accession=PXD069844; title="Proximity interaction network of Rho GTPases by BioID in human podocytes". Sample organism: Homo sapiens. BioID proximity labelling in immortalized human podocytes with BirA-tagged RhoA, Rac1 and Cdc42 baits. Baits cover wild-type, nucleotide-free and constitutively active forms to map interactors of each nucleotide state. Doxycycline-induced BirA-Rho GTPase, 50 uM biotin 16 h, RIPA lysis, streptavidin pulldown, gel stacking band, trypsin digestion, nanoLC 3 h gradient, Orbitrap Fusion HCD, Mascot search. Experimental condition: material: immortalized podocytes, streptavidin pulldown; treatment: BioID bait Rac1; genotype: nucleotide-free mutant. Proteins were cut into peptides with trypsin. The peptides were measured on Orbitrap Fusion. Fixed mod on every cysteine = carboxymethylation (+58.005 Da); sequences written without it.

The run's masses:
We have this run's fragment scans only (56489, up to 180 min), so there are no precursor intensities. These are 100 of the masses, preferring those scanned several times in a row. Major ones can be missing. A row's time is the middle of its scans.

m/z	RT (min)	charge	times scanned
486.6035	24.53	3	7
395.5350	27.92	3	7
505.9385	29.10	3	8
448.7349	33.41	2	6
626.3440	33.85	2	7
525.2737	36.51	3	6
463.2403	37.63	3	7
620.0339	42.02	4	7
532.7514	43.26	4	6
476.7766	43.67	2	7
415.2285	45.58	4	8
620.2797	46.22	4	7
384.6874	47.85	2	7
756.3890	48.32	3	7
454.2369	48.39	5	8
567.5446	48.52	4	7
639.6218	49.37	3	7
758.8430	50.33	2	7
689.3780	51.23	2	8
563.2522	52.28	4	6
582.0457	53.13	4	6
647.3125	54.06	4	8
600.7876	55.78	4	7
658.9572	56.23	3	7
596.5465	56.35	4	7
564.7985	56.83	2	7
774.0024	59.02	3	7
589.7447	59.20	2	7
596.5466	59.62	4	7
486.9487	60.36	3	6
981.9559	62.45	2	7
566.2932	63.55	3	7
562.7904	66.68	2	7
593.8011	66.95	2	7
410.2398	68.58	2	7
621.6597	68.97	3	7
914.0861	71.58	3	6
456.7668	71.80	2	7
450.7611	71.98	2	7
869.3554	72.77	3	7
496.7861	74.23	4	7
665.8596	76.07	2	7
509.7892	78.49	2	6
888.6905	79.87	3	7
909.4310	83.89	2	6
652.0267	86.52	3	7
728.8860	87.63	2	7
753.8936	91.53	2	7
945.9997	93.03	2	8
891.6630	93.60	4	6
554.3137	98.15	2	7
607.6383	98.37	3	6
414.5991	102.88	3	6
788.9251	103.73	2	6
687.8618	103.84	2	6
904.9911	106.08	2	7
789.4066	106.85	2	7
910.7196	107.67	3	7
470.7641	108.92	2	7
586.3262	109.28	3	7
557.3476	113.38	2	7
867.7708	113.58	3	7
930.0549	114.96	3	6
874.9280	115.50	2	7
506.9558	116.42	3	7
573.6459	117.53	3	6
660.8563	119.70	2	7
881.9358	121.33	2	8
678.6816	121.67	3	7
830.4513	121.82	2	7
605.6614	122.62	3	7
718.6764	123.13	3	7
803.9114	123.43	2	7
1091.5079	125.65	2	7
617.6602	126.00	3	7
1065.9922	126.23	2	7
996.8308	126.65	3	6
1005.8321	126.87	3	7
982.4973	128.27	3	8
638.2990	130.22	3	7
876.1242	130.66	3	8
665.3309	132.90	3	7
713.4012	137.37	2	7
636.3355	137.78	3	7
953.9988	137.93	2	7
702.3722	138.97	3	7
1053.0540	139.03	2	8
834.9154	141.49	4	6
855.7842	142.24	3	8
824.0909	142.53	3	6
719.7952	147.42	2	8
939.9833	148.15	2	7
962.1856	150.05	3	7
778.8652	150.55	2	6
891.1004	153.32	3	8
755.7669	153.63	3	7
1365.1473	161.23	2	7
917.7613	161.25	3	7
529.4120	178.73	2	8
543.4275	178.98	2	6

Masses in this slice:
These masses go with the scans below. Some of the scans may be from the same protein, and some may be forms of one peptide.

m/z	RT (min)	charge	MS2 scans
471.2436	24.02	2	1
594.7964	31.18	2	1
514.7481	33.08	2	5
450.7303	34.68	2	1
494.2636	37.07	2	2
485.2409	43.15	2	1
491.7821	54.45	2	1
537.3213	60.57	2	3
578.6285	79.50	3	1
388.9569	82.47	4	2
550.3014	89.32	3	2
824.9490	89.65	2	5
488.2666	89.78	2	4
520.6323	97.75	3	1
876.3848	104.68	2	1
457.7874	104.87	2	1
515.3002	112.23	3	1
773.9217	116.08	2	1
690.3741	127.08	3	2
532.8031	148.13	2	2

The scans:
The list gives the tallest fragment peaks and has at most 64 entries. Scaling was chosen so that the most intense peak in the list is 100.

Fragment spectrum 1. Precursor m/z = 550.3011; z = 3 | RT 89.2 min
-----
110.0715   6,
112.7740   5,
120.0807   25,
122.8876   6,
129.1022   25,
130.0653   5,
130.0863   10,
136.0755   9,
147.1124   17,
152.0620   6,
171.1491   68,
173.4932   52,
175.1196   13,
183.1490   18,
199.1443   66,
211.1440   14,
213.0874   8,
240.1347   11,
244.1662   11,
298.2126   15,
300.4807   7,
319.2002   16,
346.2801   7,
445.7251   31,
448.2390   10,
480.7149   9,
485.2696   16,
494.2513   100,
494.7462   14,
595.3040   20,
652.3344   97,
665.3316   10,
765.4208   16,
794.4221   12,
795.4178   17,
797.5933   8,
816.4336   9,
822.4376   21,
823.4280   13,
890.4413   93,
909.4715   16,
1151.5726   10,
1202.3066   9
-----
Candidates, best first:
1. VVVVTGANSGIGFETAK (confidence 99%)
Assigned peaks: [(120.0807, "imm F"), (129.1022, "y1-H2O+"), (130.0863, "y1-NH3+"), (147.1124, "y1+"), (171.1491, "a2+"), (199.1443, "b2+"), (298.2126, "b3+"), (319.2002, "y3+"), (448.2390, "y4+"), (595.3040, "y5+"), (652.3344, "y6+"), (765.4208, "y7+"), (822.4376, "y8+"), (909.4715, "y9+"), (1151.5726, "y12+")]

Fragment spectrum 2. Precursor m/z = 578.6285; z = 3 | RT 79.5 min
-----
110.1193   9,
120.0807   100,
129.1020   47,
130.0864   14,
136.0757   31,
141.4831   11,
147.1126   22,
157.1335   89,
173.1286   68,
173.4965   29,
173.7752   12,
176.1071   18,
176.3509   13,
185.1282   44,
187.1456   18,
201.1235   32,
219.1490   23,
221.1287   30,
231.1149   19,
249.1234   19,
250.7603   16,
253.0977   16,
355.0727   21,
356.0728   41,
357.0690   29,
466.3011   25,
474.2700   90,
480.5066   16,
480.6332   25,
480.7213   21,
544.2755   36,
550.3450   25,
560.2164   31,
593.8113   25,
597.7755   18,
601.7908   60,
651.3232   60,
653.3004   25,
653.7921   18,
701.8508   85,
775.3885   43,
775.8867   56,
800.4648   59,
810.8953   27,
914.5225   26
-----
Candidates, best first: no reliable match

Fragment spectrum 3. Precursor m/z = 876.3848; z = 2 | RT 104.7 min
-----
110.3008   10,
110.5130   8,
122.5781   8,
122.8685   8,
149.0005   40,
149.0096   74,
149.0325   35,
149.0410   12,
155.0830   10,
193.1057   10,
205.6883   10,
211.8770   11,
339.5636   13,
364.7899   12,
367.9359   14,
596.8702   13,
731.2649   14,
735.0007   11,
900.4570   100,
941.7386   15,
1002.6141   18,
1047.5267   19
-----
Candidates, best first:
1. DDSSGGWFPQEGGGISR (confidence 60%)
2. another sequence or form (confidence 40%)
Assigned peaks: [(900.4570, "y9+"), (1047.5267, "y10+")]

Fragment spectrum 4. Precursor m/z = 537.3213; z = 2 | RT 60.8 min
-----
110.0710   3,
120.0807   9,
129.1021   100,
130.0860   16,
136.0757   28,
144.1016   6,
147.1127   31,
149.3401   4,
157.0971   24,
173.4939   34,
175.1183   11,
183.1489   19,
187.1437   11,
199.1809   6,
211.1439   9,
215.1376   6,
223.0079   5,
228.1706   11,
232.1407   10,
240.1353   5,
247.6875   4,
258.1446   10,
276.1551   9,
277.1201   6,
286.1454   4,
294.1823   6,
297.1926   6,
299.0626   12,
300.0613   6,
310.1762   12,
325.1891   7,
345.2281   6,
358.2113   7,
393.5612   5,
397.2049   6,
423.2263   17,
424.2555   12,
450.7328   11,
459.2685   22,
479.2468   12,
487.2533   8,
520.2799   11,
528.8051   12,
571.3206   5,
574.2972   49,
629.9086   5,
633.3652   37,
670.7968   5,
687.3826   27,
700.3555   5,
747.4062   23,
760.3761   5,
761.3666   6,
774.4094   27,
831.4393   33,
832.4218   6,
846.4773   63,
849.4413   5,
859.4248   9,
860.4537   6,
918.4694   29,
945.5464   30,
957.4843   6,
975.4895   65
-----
Candidates, best first:
1. KVVNPLFEK (confidence 99%)
Assigned peaks: [(120.0807, "imm F"), (129.1021, "y1-H2O+"), (130.0860, "y1-NH3+"), (147.1127, "y1+"), (211.1439, "b2-NH3+"), (228.1706, "b2+"), (258.1446, "y2-H2O+"), (276.1551, "y2+"), (325.1891, "int(NPL)"), (358.2113, "int(PLF)"), (423.2263, "y3+"), (424.2555, "b4-NH3+"), (528.8051, "precursor-NH3++"), (633.3652, "y5+"), (747.4062, "y6+"), (846.4773, "y7+"), (945.5464, "y8+")]

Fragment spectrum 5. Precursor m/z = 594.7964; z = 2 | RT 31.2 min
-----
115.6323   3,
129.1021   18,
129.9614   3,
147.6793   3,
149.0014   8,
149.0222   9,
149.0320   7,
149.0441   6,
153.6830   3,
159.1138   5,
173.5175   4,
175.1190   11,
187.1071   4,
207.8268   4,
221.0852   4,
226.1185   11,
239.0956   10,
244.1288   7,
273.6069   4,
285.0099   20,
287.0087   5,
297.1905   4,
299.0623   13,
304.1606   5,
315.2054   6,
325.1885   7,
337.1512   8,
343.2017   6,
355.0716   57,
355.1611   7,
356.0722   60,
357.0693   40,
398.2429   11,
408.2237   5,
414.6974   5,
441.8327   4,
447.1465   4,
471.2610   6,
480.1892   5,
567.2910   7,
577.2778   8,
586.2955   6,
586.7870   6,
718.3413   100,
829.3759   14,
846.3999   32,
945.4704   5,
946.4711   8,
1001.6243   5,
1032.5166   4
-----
Candidates, best first:
1. KS[Formyl]VQPTSEER (confidence 75%)
2. [Formyl]-KSVQPTSEER (confidence 10%)
3. K[Formyl]SVQPTSEER (confidence 5%)
Same sequence; the site is what is uncertain.
Assigned peaks, assuming the first: [(175.1190, "y1+"), (226.1185, "b2-H2O+"), (244.1288, "b2+"), (304.1606, "y2+"), (315.2054, "a3+"), (325.1885, "b3-H2O+"), (343.2017, "b3+"), (414.6974, "y7-H2O++"), (471.2610, "b4+"), (586.2955, "precursor-NH3++"), (718.3413, "y6+"), (829.3759, "y7-NH3+"), (846.3999, "y7+"), (945.4704, "y8+")]

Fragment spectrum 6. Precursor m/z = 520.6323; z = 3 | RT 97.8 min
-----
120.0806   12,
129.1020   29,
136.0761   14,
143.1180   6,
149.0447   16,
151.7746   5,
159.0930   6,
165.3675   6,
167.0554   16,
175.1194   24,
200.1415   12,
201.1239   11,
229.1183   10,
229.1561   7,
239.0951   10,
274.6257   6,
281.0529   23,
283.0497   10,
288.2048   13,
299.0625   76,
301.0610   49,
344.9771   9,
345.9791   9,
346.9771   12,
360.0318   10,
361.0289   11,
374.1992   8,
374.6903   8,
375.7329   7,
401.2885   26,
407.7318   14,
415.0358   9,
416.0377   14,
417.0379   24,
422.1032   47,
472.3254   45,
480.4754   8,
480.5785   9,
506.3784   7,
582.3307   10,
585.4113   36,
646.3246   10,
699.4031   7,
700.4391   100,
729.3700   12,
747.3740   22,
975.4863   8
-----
Candidates, best first:
1. AKVEAM[Oxidation]TLDLALLR (confidence 99%)
Assigned peaks: [(175.1194, "y1+"), (200.1415, "b2+"), (288.2048, "y2+"), (401.2885, "y3+"), (472.3254, "y4+"), (582.3307, "b6-CH4SO+"), (585.4113, "y5+"), (646.3246, "b6+"), (700.4391, "y6+"), (729.3700, "b7-H2O+"), (747.3740, "b7+"), (975.4863, "b9+")]

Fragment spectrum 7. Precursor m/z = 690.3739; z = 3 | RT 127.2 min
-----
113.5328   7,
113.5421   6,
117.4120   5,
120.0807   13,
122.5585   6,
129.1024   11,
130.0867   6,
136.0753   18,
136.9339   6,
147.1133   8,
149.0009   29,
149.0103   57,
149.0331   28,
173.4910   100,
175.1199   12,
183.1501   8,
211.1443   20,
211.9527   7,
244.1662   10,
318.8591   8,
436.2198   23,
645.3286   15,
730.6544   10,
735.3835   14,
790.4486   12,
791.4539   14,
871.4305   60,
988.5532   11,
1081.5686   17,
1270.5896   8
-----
Candidates, best first:
1. LPAYFVVPTPLPEENVQR (confidence 90%)
Assigned peaks: [(120.0807, "imm F"), (136.0753, "imm Y"), (175.1199, "y1+"), (183.1501, "a2+"), (211.1443, "b2+"), (436.2198, "y7++"), (645.3286, "y5+"), (790.4486, "b7+"), (871.4305, "y7+"), (988.5532, "b9+"), (1081.5686, "y9+")]

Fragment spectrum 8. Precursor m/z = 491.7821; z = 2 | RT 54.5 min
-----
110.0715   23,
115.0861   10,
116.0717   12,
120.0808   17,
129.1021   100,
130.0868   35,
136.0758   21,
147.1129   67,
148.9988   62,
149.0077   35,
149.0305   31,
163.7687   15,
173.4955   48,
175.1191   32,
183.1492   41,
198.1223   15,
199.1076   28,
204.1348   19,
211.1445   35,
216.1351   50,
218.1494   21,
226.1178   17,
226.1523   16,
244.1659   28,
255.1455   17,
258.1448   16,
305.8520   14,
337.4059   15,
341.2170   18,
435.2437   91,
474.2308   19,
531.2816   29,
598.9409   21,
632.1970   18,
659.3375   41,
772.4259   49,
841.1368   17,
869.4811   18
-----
Candidates, best first:
1. LPLQSEAPK (confidence 99%)
Assigned peaks: [(129.1021, "y1-H2O+"), (130.0868, "y1-NH3+"), (147.1129, "y1+"), (183.1492, "a2+"), (211.1445, "b2+"), (244.1659, "y2+"), (435.2437, "y8++"), (531.2816, "y5+"), (659.3375, "y6+"), (772.4259, "y7+"), (869.4811, "y8+")]

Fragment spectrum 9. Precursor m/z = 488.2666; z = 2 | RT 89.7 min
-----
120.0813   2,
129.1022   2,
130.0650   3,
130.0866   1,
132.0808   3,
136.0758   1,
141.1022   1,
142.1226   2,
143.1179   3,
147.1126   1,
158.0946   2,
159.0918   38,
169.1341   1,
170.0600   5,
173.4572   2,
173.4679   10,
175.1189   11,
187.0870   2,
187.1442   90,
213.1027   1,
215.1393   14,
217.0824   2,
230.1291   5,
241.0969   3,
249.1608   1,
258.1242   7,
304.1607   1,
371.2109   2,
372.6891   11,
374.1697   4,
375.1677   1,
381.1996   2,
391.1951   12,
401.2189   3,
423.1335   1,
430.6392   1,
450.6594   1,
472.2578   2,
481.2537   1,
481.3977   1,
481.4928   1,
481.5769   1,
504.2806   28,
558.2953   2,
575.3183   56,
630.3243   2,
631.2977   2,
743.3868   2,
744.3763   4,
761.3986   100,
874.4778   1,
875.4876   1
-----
Candidates, best first:
1. TLWALSER (confidence 99%)
Assigned peaks: [(158.0946, "y1-NH3+"), (159.0918, "imm W"), (175.1189, "y1+"), (187.1442, "a2+"), (215.1393, "b2+"), (217.0824, "int(SE)"), (230.1291, "int(WA-CO)"), (258.1242, "int(WA)"), (304.1607, "y2+"), (371.2109, "int(LWA)"), (372.6891, "y6-NH3++"), (374.1697, "y3-NH3+"), (381.1996, "y6++"), (391.1951, "y3+"), (401.2189, "b3+"), (472.2578, "b4+"), (504.2806, "y4+"), (558.2953, "y5-NH3+"), (575.3183, "y5+"), (743.3868, "y6-H2O+"), (744.3763, "y6-NH3+"), (761.3986, "y6+"), (874.4778, "y7+"), (875.4876, "y7+ 13C")]

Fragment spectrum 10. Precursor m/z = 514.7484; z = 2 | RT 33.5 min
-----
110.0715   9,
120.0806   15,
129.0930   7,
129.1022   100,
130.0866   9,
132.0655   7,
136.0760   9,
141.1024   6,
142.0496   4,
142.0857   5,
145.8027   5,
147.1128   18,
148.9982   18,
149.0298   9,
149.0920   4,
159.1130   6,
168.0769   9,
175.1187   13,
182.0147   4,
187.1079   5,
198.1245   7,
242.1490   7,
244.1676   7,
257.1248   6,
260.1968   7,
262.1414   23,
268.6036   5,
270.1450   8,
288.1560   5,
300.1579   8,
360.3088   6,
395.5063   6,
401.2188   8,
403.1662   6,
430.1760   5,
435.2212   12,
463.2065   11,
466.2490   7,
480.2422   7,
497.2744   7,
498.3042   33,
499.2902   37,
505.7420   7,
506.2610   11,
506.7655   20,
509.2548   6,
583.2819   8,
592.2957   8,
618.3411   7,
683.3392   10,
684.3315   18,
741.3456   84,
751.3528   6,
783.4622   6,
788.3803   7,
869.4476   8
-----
Candidates, best first: unidentified

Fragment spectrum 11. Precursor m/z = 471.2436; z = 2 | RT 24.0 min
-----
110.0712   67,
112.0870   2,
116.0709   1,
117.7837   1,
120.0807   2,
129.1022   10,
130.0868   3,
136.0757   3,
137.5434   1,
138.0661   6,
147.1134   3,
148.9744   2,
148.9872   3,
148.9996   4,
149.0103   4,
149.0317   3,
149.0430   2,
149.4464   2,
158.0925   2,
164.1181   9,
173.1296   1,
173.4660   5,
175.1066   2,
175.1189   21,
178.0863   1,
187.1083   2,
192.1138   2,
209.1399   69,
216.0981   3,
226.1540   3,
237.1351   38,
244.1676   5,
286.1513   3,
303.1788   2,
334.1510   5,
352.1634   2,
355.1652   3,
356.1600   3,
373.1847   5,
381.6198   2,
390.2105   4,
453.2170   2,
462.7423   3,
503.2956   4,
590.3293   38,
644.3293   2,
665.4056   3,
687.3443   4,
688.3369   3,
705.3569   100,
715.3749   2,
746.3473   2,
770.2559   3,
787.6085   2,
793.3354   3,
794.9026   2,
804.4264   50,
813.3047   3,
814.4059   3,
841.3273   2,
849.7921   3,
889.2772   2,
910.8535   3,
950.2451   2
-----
Candidates, best first:
1. HVDSLSQR (confidence 99%)
Assigned peaks: [(110.0712, "imm H"), (112.0870, "imm R-NH3"), (158.0925, "y1-NH3+"), (175.1189, "y1+"), (209.1399, "a2+"), (216.0981, "int(SQ)"), (237.1351, "b2+"), (286.1513, "y2-NH3+"), (303.1788, "y2+"), (334.1510, "b3-H2O+"), (352.1634, "b3+"), (373.1847, "y3-NH3+"), (390.2105, "y3+"), (503.2956, "y4+"), (590.3293, "y5+"), (687.3443, "y6-H2O+"), (688.3369, "y6-NH3+"), (705.3569, "y6+"), (804.4264, "y7+")]

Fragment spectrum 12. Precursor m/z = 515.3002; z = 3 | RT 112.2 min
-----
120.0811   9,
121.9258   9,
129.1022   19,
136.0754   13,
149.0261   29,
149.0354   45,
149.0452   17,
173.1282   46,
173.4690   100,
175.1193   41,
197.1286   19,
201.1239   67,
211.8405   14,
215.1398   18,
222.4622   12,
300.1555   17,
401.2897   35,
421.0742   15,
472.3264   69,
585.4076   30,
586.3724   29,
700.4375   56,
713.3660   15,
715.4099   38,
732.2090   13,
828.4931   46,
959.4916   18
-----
Relative to scan 6, this peptide measures about 16.00 Da lighter. The peaks in common include scan 6's y1+, y3+, y4+, y5+ and y6+. Shifted by that mass: scan 6's b9+ to 959.4916.
Candidates, best first:
1. AKVEAMTLDLALLR (confidence 90%)
Assigned peaks: [(175.1193, "y1+"), (300.1555, "int(VEA)"), (401.2897, "y3+"), (472.3264, "y4+"), (585.4076, "y5+"), (700.4375, "y6+"), (713.3660, "b7-H2O+"), (959.4916, "b9+")]

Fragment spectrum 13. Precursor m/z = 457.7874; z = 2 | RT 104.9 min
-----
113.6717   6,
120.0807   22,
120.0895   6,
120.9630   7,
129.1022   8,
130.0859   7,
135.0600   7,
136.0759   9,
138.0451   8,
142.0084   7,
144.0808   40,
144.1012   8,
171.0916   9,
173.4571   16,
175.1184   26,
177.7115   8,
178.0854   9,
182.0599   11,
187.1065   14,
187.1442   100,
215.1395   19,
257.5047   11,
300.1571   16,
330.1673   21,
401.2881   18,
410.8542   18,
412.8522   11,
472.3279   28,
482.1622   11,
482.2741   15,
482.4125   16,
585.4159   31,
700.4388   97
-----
Against scan 12, the neutral mass is about 629.32 Da lighter. Recurring here: that scan's y1+, y3+, y4+, y5+ and y6+. Shifted by that mass: scan 12's b9+ to 330.1673 (b3+ here).
Candidates, best first:
1. TLDLALLR (confidence 99%)
Assigned peaks: [(175.1184, "y1+"), (187.1442, "a2+"), (215.1395, "b2+"), (300.1571, "int(DLA)"), (330.1673, "b3+"), (401.2881, "y3+"), (472.3279, "y4+"), (585.4159, "y5+"), (700.4388, "y6+")]

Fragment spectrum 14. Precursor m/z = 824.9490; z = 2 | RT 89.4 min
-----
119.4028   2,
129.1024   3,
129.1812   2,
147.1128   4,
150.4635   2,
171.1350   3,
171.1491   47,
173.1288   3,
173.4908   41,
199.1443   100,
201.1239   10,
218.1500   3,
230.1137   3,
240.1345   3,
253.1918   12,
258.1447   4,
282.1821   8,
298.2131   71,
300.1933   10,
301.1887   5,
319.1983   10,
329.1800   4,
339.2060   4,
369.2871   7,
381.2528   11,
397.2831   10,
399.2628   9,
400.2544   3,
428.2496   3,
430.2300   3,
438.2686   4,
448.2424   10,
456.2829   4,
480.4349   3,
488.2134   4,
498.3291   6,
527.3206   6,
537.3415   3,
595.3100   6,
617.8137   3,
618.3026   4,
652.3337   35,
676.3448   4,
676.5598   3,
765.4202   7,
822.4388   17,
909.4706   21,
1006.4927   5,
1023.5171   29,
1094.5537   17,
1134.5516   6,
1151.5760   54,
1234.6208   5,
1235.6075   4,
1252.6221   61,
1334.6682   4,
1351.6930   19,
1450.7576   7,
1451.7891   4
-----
Same neutral mass as scan 1, in a different charge state and at about the same time. Shared peaks include scan 1's y3+, y4+, y5+, y6+, y7+, y8+, y9+ and y12+.
Candidates, best first:
1. VVVVTGANSGIGFETAK (confidence 99%)
Assigned peaks: [(129.1024, "y1-H2O+"), (147.1128, "y1+"), (171.1491, "a2+"), (199.1443, "b2+"), (201.1239, "y2-NH3+"), (218.1500, "y2+"), (230.1137, "int(TGA)"), (240.1345, "int(VTG-H2O)"), (258.1447, "int(VTG)"), (282.1821, "int(VVT-H2O)"), (298.2131, "b3+"), (300.1933, "int(VVT)"), (301.1887, "y3-H2O+"), (319.1983, "y3+"), (369.2871, "a4+"), (397.2831, "b4+"), (399.2628, "int(VVVT)"), (430.2300, "y4-H2O+"), (448.2424, "y4+"), (498.3291, "b5+"), (537.3415, "b6-H2O+"), (595.3100, "y5+"), (617.8137, "y13-H2O++"), (618.3026, "y13-NH3++"), (652.3337, "y6+"), (676.3448, "y14++"), (765.4202, "y7+"), (822.4388, "y8+"), (909.4706, "y9+"), (1006.4927, "y10-NH3+"), (1023.5171, "y10+"), (1094.5537, "y11+"), (1134.5516, "y12-NH3+"), (1151.5760, "y12+"), (1234.6208, "y13-H2O+"), (1235.6075, "y13-NH3+"), (1252.6221, "y13+"), (1334.6682, "y14-NH3+"), (1351.6930, "y14+"), (1450.7576, "y15+")]

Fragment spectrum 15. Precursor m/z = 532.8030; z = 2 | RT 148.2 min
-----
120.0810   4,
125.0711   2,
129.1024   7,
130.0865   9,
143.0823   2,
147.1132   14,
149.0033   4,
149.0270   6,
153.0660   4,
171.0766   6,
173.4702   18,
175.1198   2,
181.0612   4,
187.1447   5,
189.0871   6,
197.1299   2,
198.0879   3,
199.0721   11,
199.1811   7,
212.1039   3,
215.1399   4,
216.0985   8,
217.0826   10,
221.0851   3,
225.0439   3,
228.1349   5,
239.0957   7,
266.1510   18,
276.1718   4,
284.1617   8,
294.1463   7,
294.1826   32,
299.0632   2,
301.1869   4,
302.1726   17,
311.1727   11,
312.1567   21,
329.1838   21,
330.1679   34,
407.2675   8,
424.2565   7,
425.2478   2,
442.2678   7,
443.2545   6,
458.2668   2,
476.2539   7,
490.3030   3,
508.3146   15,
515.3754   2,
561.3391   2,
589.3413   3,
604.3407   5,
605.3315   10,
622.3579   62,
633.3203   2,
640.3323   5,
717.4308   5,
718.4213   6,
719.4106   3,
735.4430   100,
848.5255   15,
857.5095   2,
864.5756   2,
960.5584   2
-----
Candidates, best first:
1. [Formyl]-STLINTLFK (confidence 80%)
2. S[Formyl]TLINTLFK (confidence 10%)
3. another sequence or form (confidence 10%)
Same sequence; the site is what is uncertain.
Assigned peaks, assuming the first: [(120.0810, "imm F"), (129.1024, "y1-H2O+"), (130.0865, "y1-NH3+"), (147.1132, "y1+"), (187.1447, "int(TL-CO)"), (189.0871, "a2+"), (197.1299, "int(TL-H2O)"), (198.0879, "int(NT-H2O)"), (199.0721, "b2-H2O+"), (215.1399, "int(TL)"), (216.0985, "int(NT)"), (217.0826, "b2+"), (228.1349, "int(IN)"), (276.1718, "y2-H2O+"), (294.1826, "y2+"), (302.1726, "a3+"), (311.1727, "int(INT-H2O)"), (312.1567, "b3-H2O+"), (329.1838, "int(INT)"), (330.1679, "b3+"), (407.2675, "y3+"), (442.2678, "int(TLIN)"), (443.2545, "b4+"), (476.2539, "int(NTLF)"), (490.3030, "y4-H2O+"), (508.3146, "y4+"), (605.3315, "y5-NH3+"), (622.3579, "y5+"), (640.3323, "b6-H2O+"), (717.4308, "y6-H2O+"), (718.4213, "y6-NH3+"), (735.4430, "y6+"), (848.5255, "y7+")]

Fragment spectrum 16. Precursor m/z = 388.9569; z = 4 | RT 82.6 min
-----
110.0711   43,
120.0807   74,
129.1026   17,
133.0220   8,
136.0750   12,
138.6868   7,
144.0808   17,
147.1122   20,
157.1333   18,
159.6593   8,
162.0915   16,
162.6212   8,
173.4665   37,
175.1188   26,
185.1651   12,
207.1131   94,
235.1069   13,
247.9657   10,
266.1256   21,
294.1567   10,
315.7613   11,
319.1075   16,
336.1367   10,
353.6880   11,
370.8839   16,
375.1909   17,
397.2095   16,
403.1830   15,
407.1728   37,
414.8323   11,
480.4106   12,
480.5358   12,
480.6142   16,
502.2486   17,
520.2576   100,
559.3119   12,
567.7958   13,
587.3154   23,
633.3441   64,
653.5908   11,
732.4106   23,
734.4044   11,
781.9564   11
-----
Candidates, best first:
1. SFALHGAHVILACR (confidence 99%)
Assigned peaks: [(110.0711, "imm H"), (120.0807, "imm F"), (175.1188, "y1+"), (207.1131, "a2+"), (235.1069, "b2+"), (266.1256, "int(HGA)"), (319.1075, "y2-NH3+"), (336.1367, "y2+"), (403.1830, "int(HGAH)"), (407.1728, "y3+"), (502.2486, "y4-H2O+"), (520.2576, "y4+"), (567.7958, "y10++"), (633.3441, "y5+"), (732.4106, "y6+")]

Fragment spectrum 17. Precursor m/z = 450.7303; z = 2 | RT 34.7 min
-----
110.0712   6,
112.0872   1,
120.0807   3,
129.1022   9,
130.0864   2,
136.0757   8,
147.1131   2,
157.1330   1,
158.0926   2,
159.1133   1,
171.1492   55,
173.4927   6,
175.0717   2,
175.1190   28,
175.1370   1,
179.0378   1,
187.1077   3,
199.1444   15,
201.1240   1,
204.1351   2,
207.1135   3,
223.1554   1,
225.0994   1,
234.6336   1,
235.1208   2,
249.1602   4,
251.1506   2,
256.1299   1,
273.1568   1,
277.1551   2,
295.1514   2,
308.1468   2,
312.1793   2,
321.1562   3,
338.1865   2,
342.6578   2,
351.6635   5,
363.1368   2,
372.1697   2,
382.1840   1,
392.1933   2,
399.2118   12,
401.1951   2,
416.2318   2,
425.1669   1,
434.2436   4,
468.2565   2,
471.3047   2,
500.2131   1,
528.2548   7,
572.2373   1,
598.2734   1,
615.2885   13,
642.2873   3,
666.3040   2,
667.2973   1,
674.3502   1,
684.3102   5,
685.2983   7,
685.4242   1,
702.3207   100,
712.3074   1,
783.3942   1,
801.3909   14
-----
Candidates, best first:
1. VVSSESHR (confidence 99%)
Assigned peaks: [(110.0712, "imm H"), (112.0872, "imm R-NH3"), (158.0926, "y1-NH3+"), (159.1133, "int(VS-CO)"), (171.1492, "a2+"), (175.0717, "int(SS)"), (175.1190, "y1+"), (187.1077, "int(VS)"), (199.1444, "b2+"), (225.0994, "int(SH)"), (295.1514, "y2-NH3+"), (308.1468, "y5++"), (312.1793, "y2+"), (342.6578, "y6-H2O++"), (351.6635, "y6++"), (382.1840, "y3-NH3+"), (392.1933, "y7-H2O++"), (399.2118, "y3+"), (401.1951, "y7++"), (528.2548, "y4+"), (615.2885, "y5+"), (684.3102, "y6-H2O+"), (685.2983, "y6-NH3+"), (702.3207, "y6+"), (801.3909, "y7+")]

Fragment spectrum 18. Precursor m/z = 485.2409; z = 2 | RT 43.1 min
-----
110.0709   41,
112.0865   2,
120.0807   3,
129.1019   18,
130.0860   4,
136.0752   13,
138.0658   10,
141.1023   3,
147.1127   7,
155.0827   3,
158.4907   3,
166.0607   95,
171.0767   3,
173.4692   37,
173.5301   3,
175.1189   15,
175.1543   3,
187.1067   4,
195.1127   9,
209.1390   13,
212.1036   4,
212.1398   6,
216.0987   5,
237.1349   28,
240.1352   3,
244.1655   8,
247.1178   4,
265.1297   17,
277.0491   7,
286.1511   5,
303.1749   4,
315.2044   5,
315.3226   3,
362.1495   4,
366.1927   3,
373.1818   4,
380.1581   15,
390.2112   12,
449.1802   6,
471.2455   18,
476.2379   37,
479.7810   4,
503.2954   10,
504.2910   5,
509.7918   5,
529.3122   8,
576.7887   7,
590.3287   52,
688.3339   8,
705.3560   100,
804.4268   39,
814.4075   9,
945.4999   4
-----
Against scan 11, the neutral mass is about 27.99 Da heavier. The peaks in common include scan 11's y1+, y2+, y3+, y4+, y5+, y6+ and y7+. Moved by the same mass: scan 11's b2+ to 265.1297, b3+ to 380.1581.
Candidates, best first:
1. [Formyl]-HVDSLSQR (confidence 90%)
Assigned peaks: [(110.0709, "imm H"), (112.0865, "imm R-NH3"), (138.0658, "a1+"), (166.0607, "b1+"), (175.1189, "y1+"), (216.0987, "int(SQ)"), (237.1349, "a2+"), (247.1178, "b2-H2O+"), (265.1297, "b2+"), (286.1511, "y2-NH3+"), (303.1749, "y2+"), (362.1495, "b3-H2O+"), (373.1818, "y3-NH3+"), (380.1581, "b3+"), (390.2112, "y3+"), (449.1802, "b4-H2O+"), (476.2379, "precursor-H2O++"), (503.2954, "y4+"), (590.3287, "y5+"), (688.3339, "y6-NH3+"), (705.3560, "y6+"), (804.4268, "y7+")]

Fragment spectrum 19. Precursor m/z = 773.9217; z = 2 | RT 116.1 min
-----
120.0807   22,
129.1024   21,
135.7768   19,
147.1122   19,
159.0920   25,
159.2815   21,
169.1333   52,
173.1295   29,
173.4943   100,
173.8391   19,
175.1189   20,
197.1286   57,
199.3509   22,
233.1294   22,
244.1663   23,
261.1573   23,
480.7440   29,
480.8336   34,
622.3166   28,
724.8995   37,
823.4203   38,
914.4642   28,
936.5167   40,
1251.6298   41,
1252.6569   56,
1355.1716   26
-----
Candidates, best first:
1. VPVSDLLLSYESPK (confidence 90%)
Assigned peaks: [(129.1024, "y1-H2O+"), (147.1122, "y1+"), (169.1333, "a2+"), (197.1286, "b2+"), (244.1663, "y2+"), (823.4203, "y7+"), (936.5167, "y8+"), (1251.6298, "y11+")]

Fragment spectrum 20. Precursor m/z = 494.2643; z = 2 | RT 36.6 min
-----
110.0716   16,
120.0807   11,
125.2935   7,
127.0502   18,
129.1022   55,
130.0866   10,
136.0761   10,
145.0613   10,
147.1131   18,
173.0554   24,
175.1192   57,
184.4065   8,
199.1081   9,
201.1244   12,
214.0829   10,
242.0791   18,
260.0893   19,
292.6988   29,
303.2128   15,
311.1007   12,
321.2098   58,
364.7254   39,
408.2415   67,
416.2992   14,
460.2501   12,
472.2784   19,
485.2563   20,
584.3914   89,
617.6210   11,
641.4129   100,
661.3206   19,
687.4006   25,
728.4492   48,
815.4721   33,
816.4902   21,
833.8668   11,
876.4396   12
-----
Candidates, best first:
1. GDSSGPALKR (confidence 99%)
Assigned peaks: [(145.0613, "a2+"), (173.0554, "b2+"), (175.1192, "y1+"), (242.0791, "b3-H2O+"), (260.0893, "b3+"), (292.6988, "y5++"), (303.2128, "y2+"), (321.2098, "y6++"), (364.7254, "y7++"), (408.2415, "y8++"), (416.2992, "y3+"), (485.2563, "precursor-H2O++"), (584.3914, "y5+"), (641.4129, "y6+"), (728.4492, "y7+"), (815.4721, "y8+")]

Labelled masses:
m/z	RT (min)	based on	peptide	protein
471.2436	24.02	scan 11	HVDSLSQR	SEPTIN9
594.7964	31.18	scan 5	KS[Formyl]VQPTSEER (site uncertain)	SEPTIN9
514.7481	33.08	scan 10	not assigned	-
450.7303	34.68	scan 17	VVSSESHR	WWOX
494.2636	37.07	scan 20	GDSSGPALKR	SEPTIN9
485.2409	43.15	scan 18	[Formyl]-HVDSLSQR	SEPTIN9
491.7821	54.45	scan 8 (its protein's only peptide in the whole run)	LPLQSEAPK	FAM83B (rests on one peptide)
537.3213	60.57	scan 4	KVVNPLFEK	RPL7A
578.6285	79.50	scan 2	not assigned	-
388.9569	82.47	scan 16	SFALHGAHVILACR	WWOX
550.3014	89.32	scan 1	VVVVTGANSGIGFETAK	WWOX
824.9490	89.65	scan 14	VVVVTGANSGIGFETAK	WWOX
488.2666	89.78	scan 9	TLWALSER	WWOX
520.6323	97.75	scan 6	AKVEAM[Oxidation]TLDLALLR	WWOX
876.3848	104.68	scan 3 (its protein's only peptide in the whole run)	DDSSGGWFPQEGGGISR (uncertain)	SPRED2, if the peptide is right (rests on one peptide)
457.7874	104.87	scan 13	TLDLALLR	WWOX
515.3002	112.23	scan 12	AKVEAMTLDLALLR	WWOX
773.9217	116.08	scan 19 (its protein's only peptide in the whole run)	VPVSDLLLSYESPK	TBCE (rests on one peptide)
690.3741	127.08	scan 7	LPAYFVVPTPLPEENVQR	MTMR12
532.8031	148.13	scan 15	[Formyl]-STLINTLFK (site uncertain)	SEPTIN9

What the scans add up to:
- Scans 1, 6, 9, 12, 13, 14, 16 and 17: 6 peptides of WW domain-containing oxidoreductase (WWOX, Q9NZC7). These scans cover residues 126-156, 175-188, 257-264 and 396-403 of its 414 residues.
- Scans 5, 11, 15, 18 and 20: 4 peptides of Septin-9 (SEPTIN9, Q9UHD8). These scans cover residues 20-29, 77-84, 312-320 and 326-335 of its 586 residues.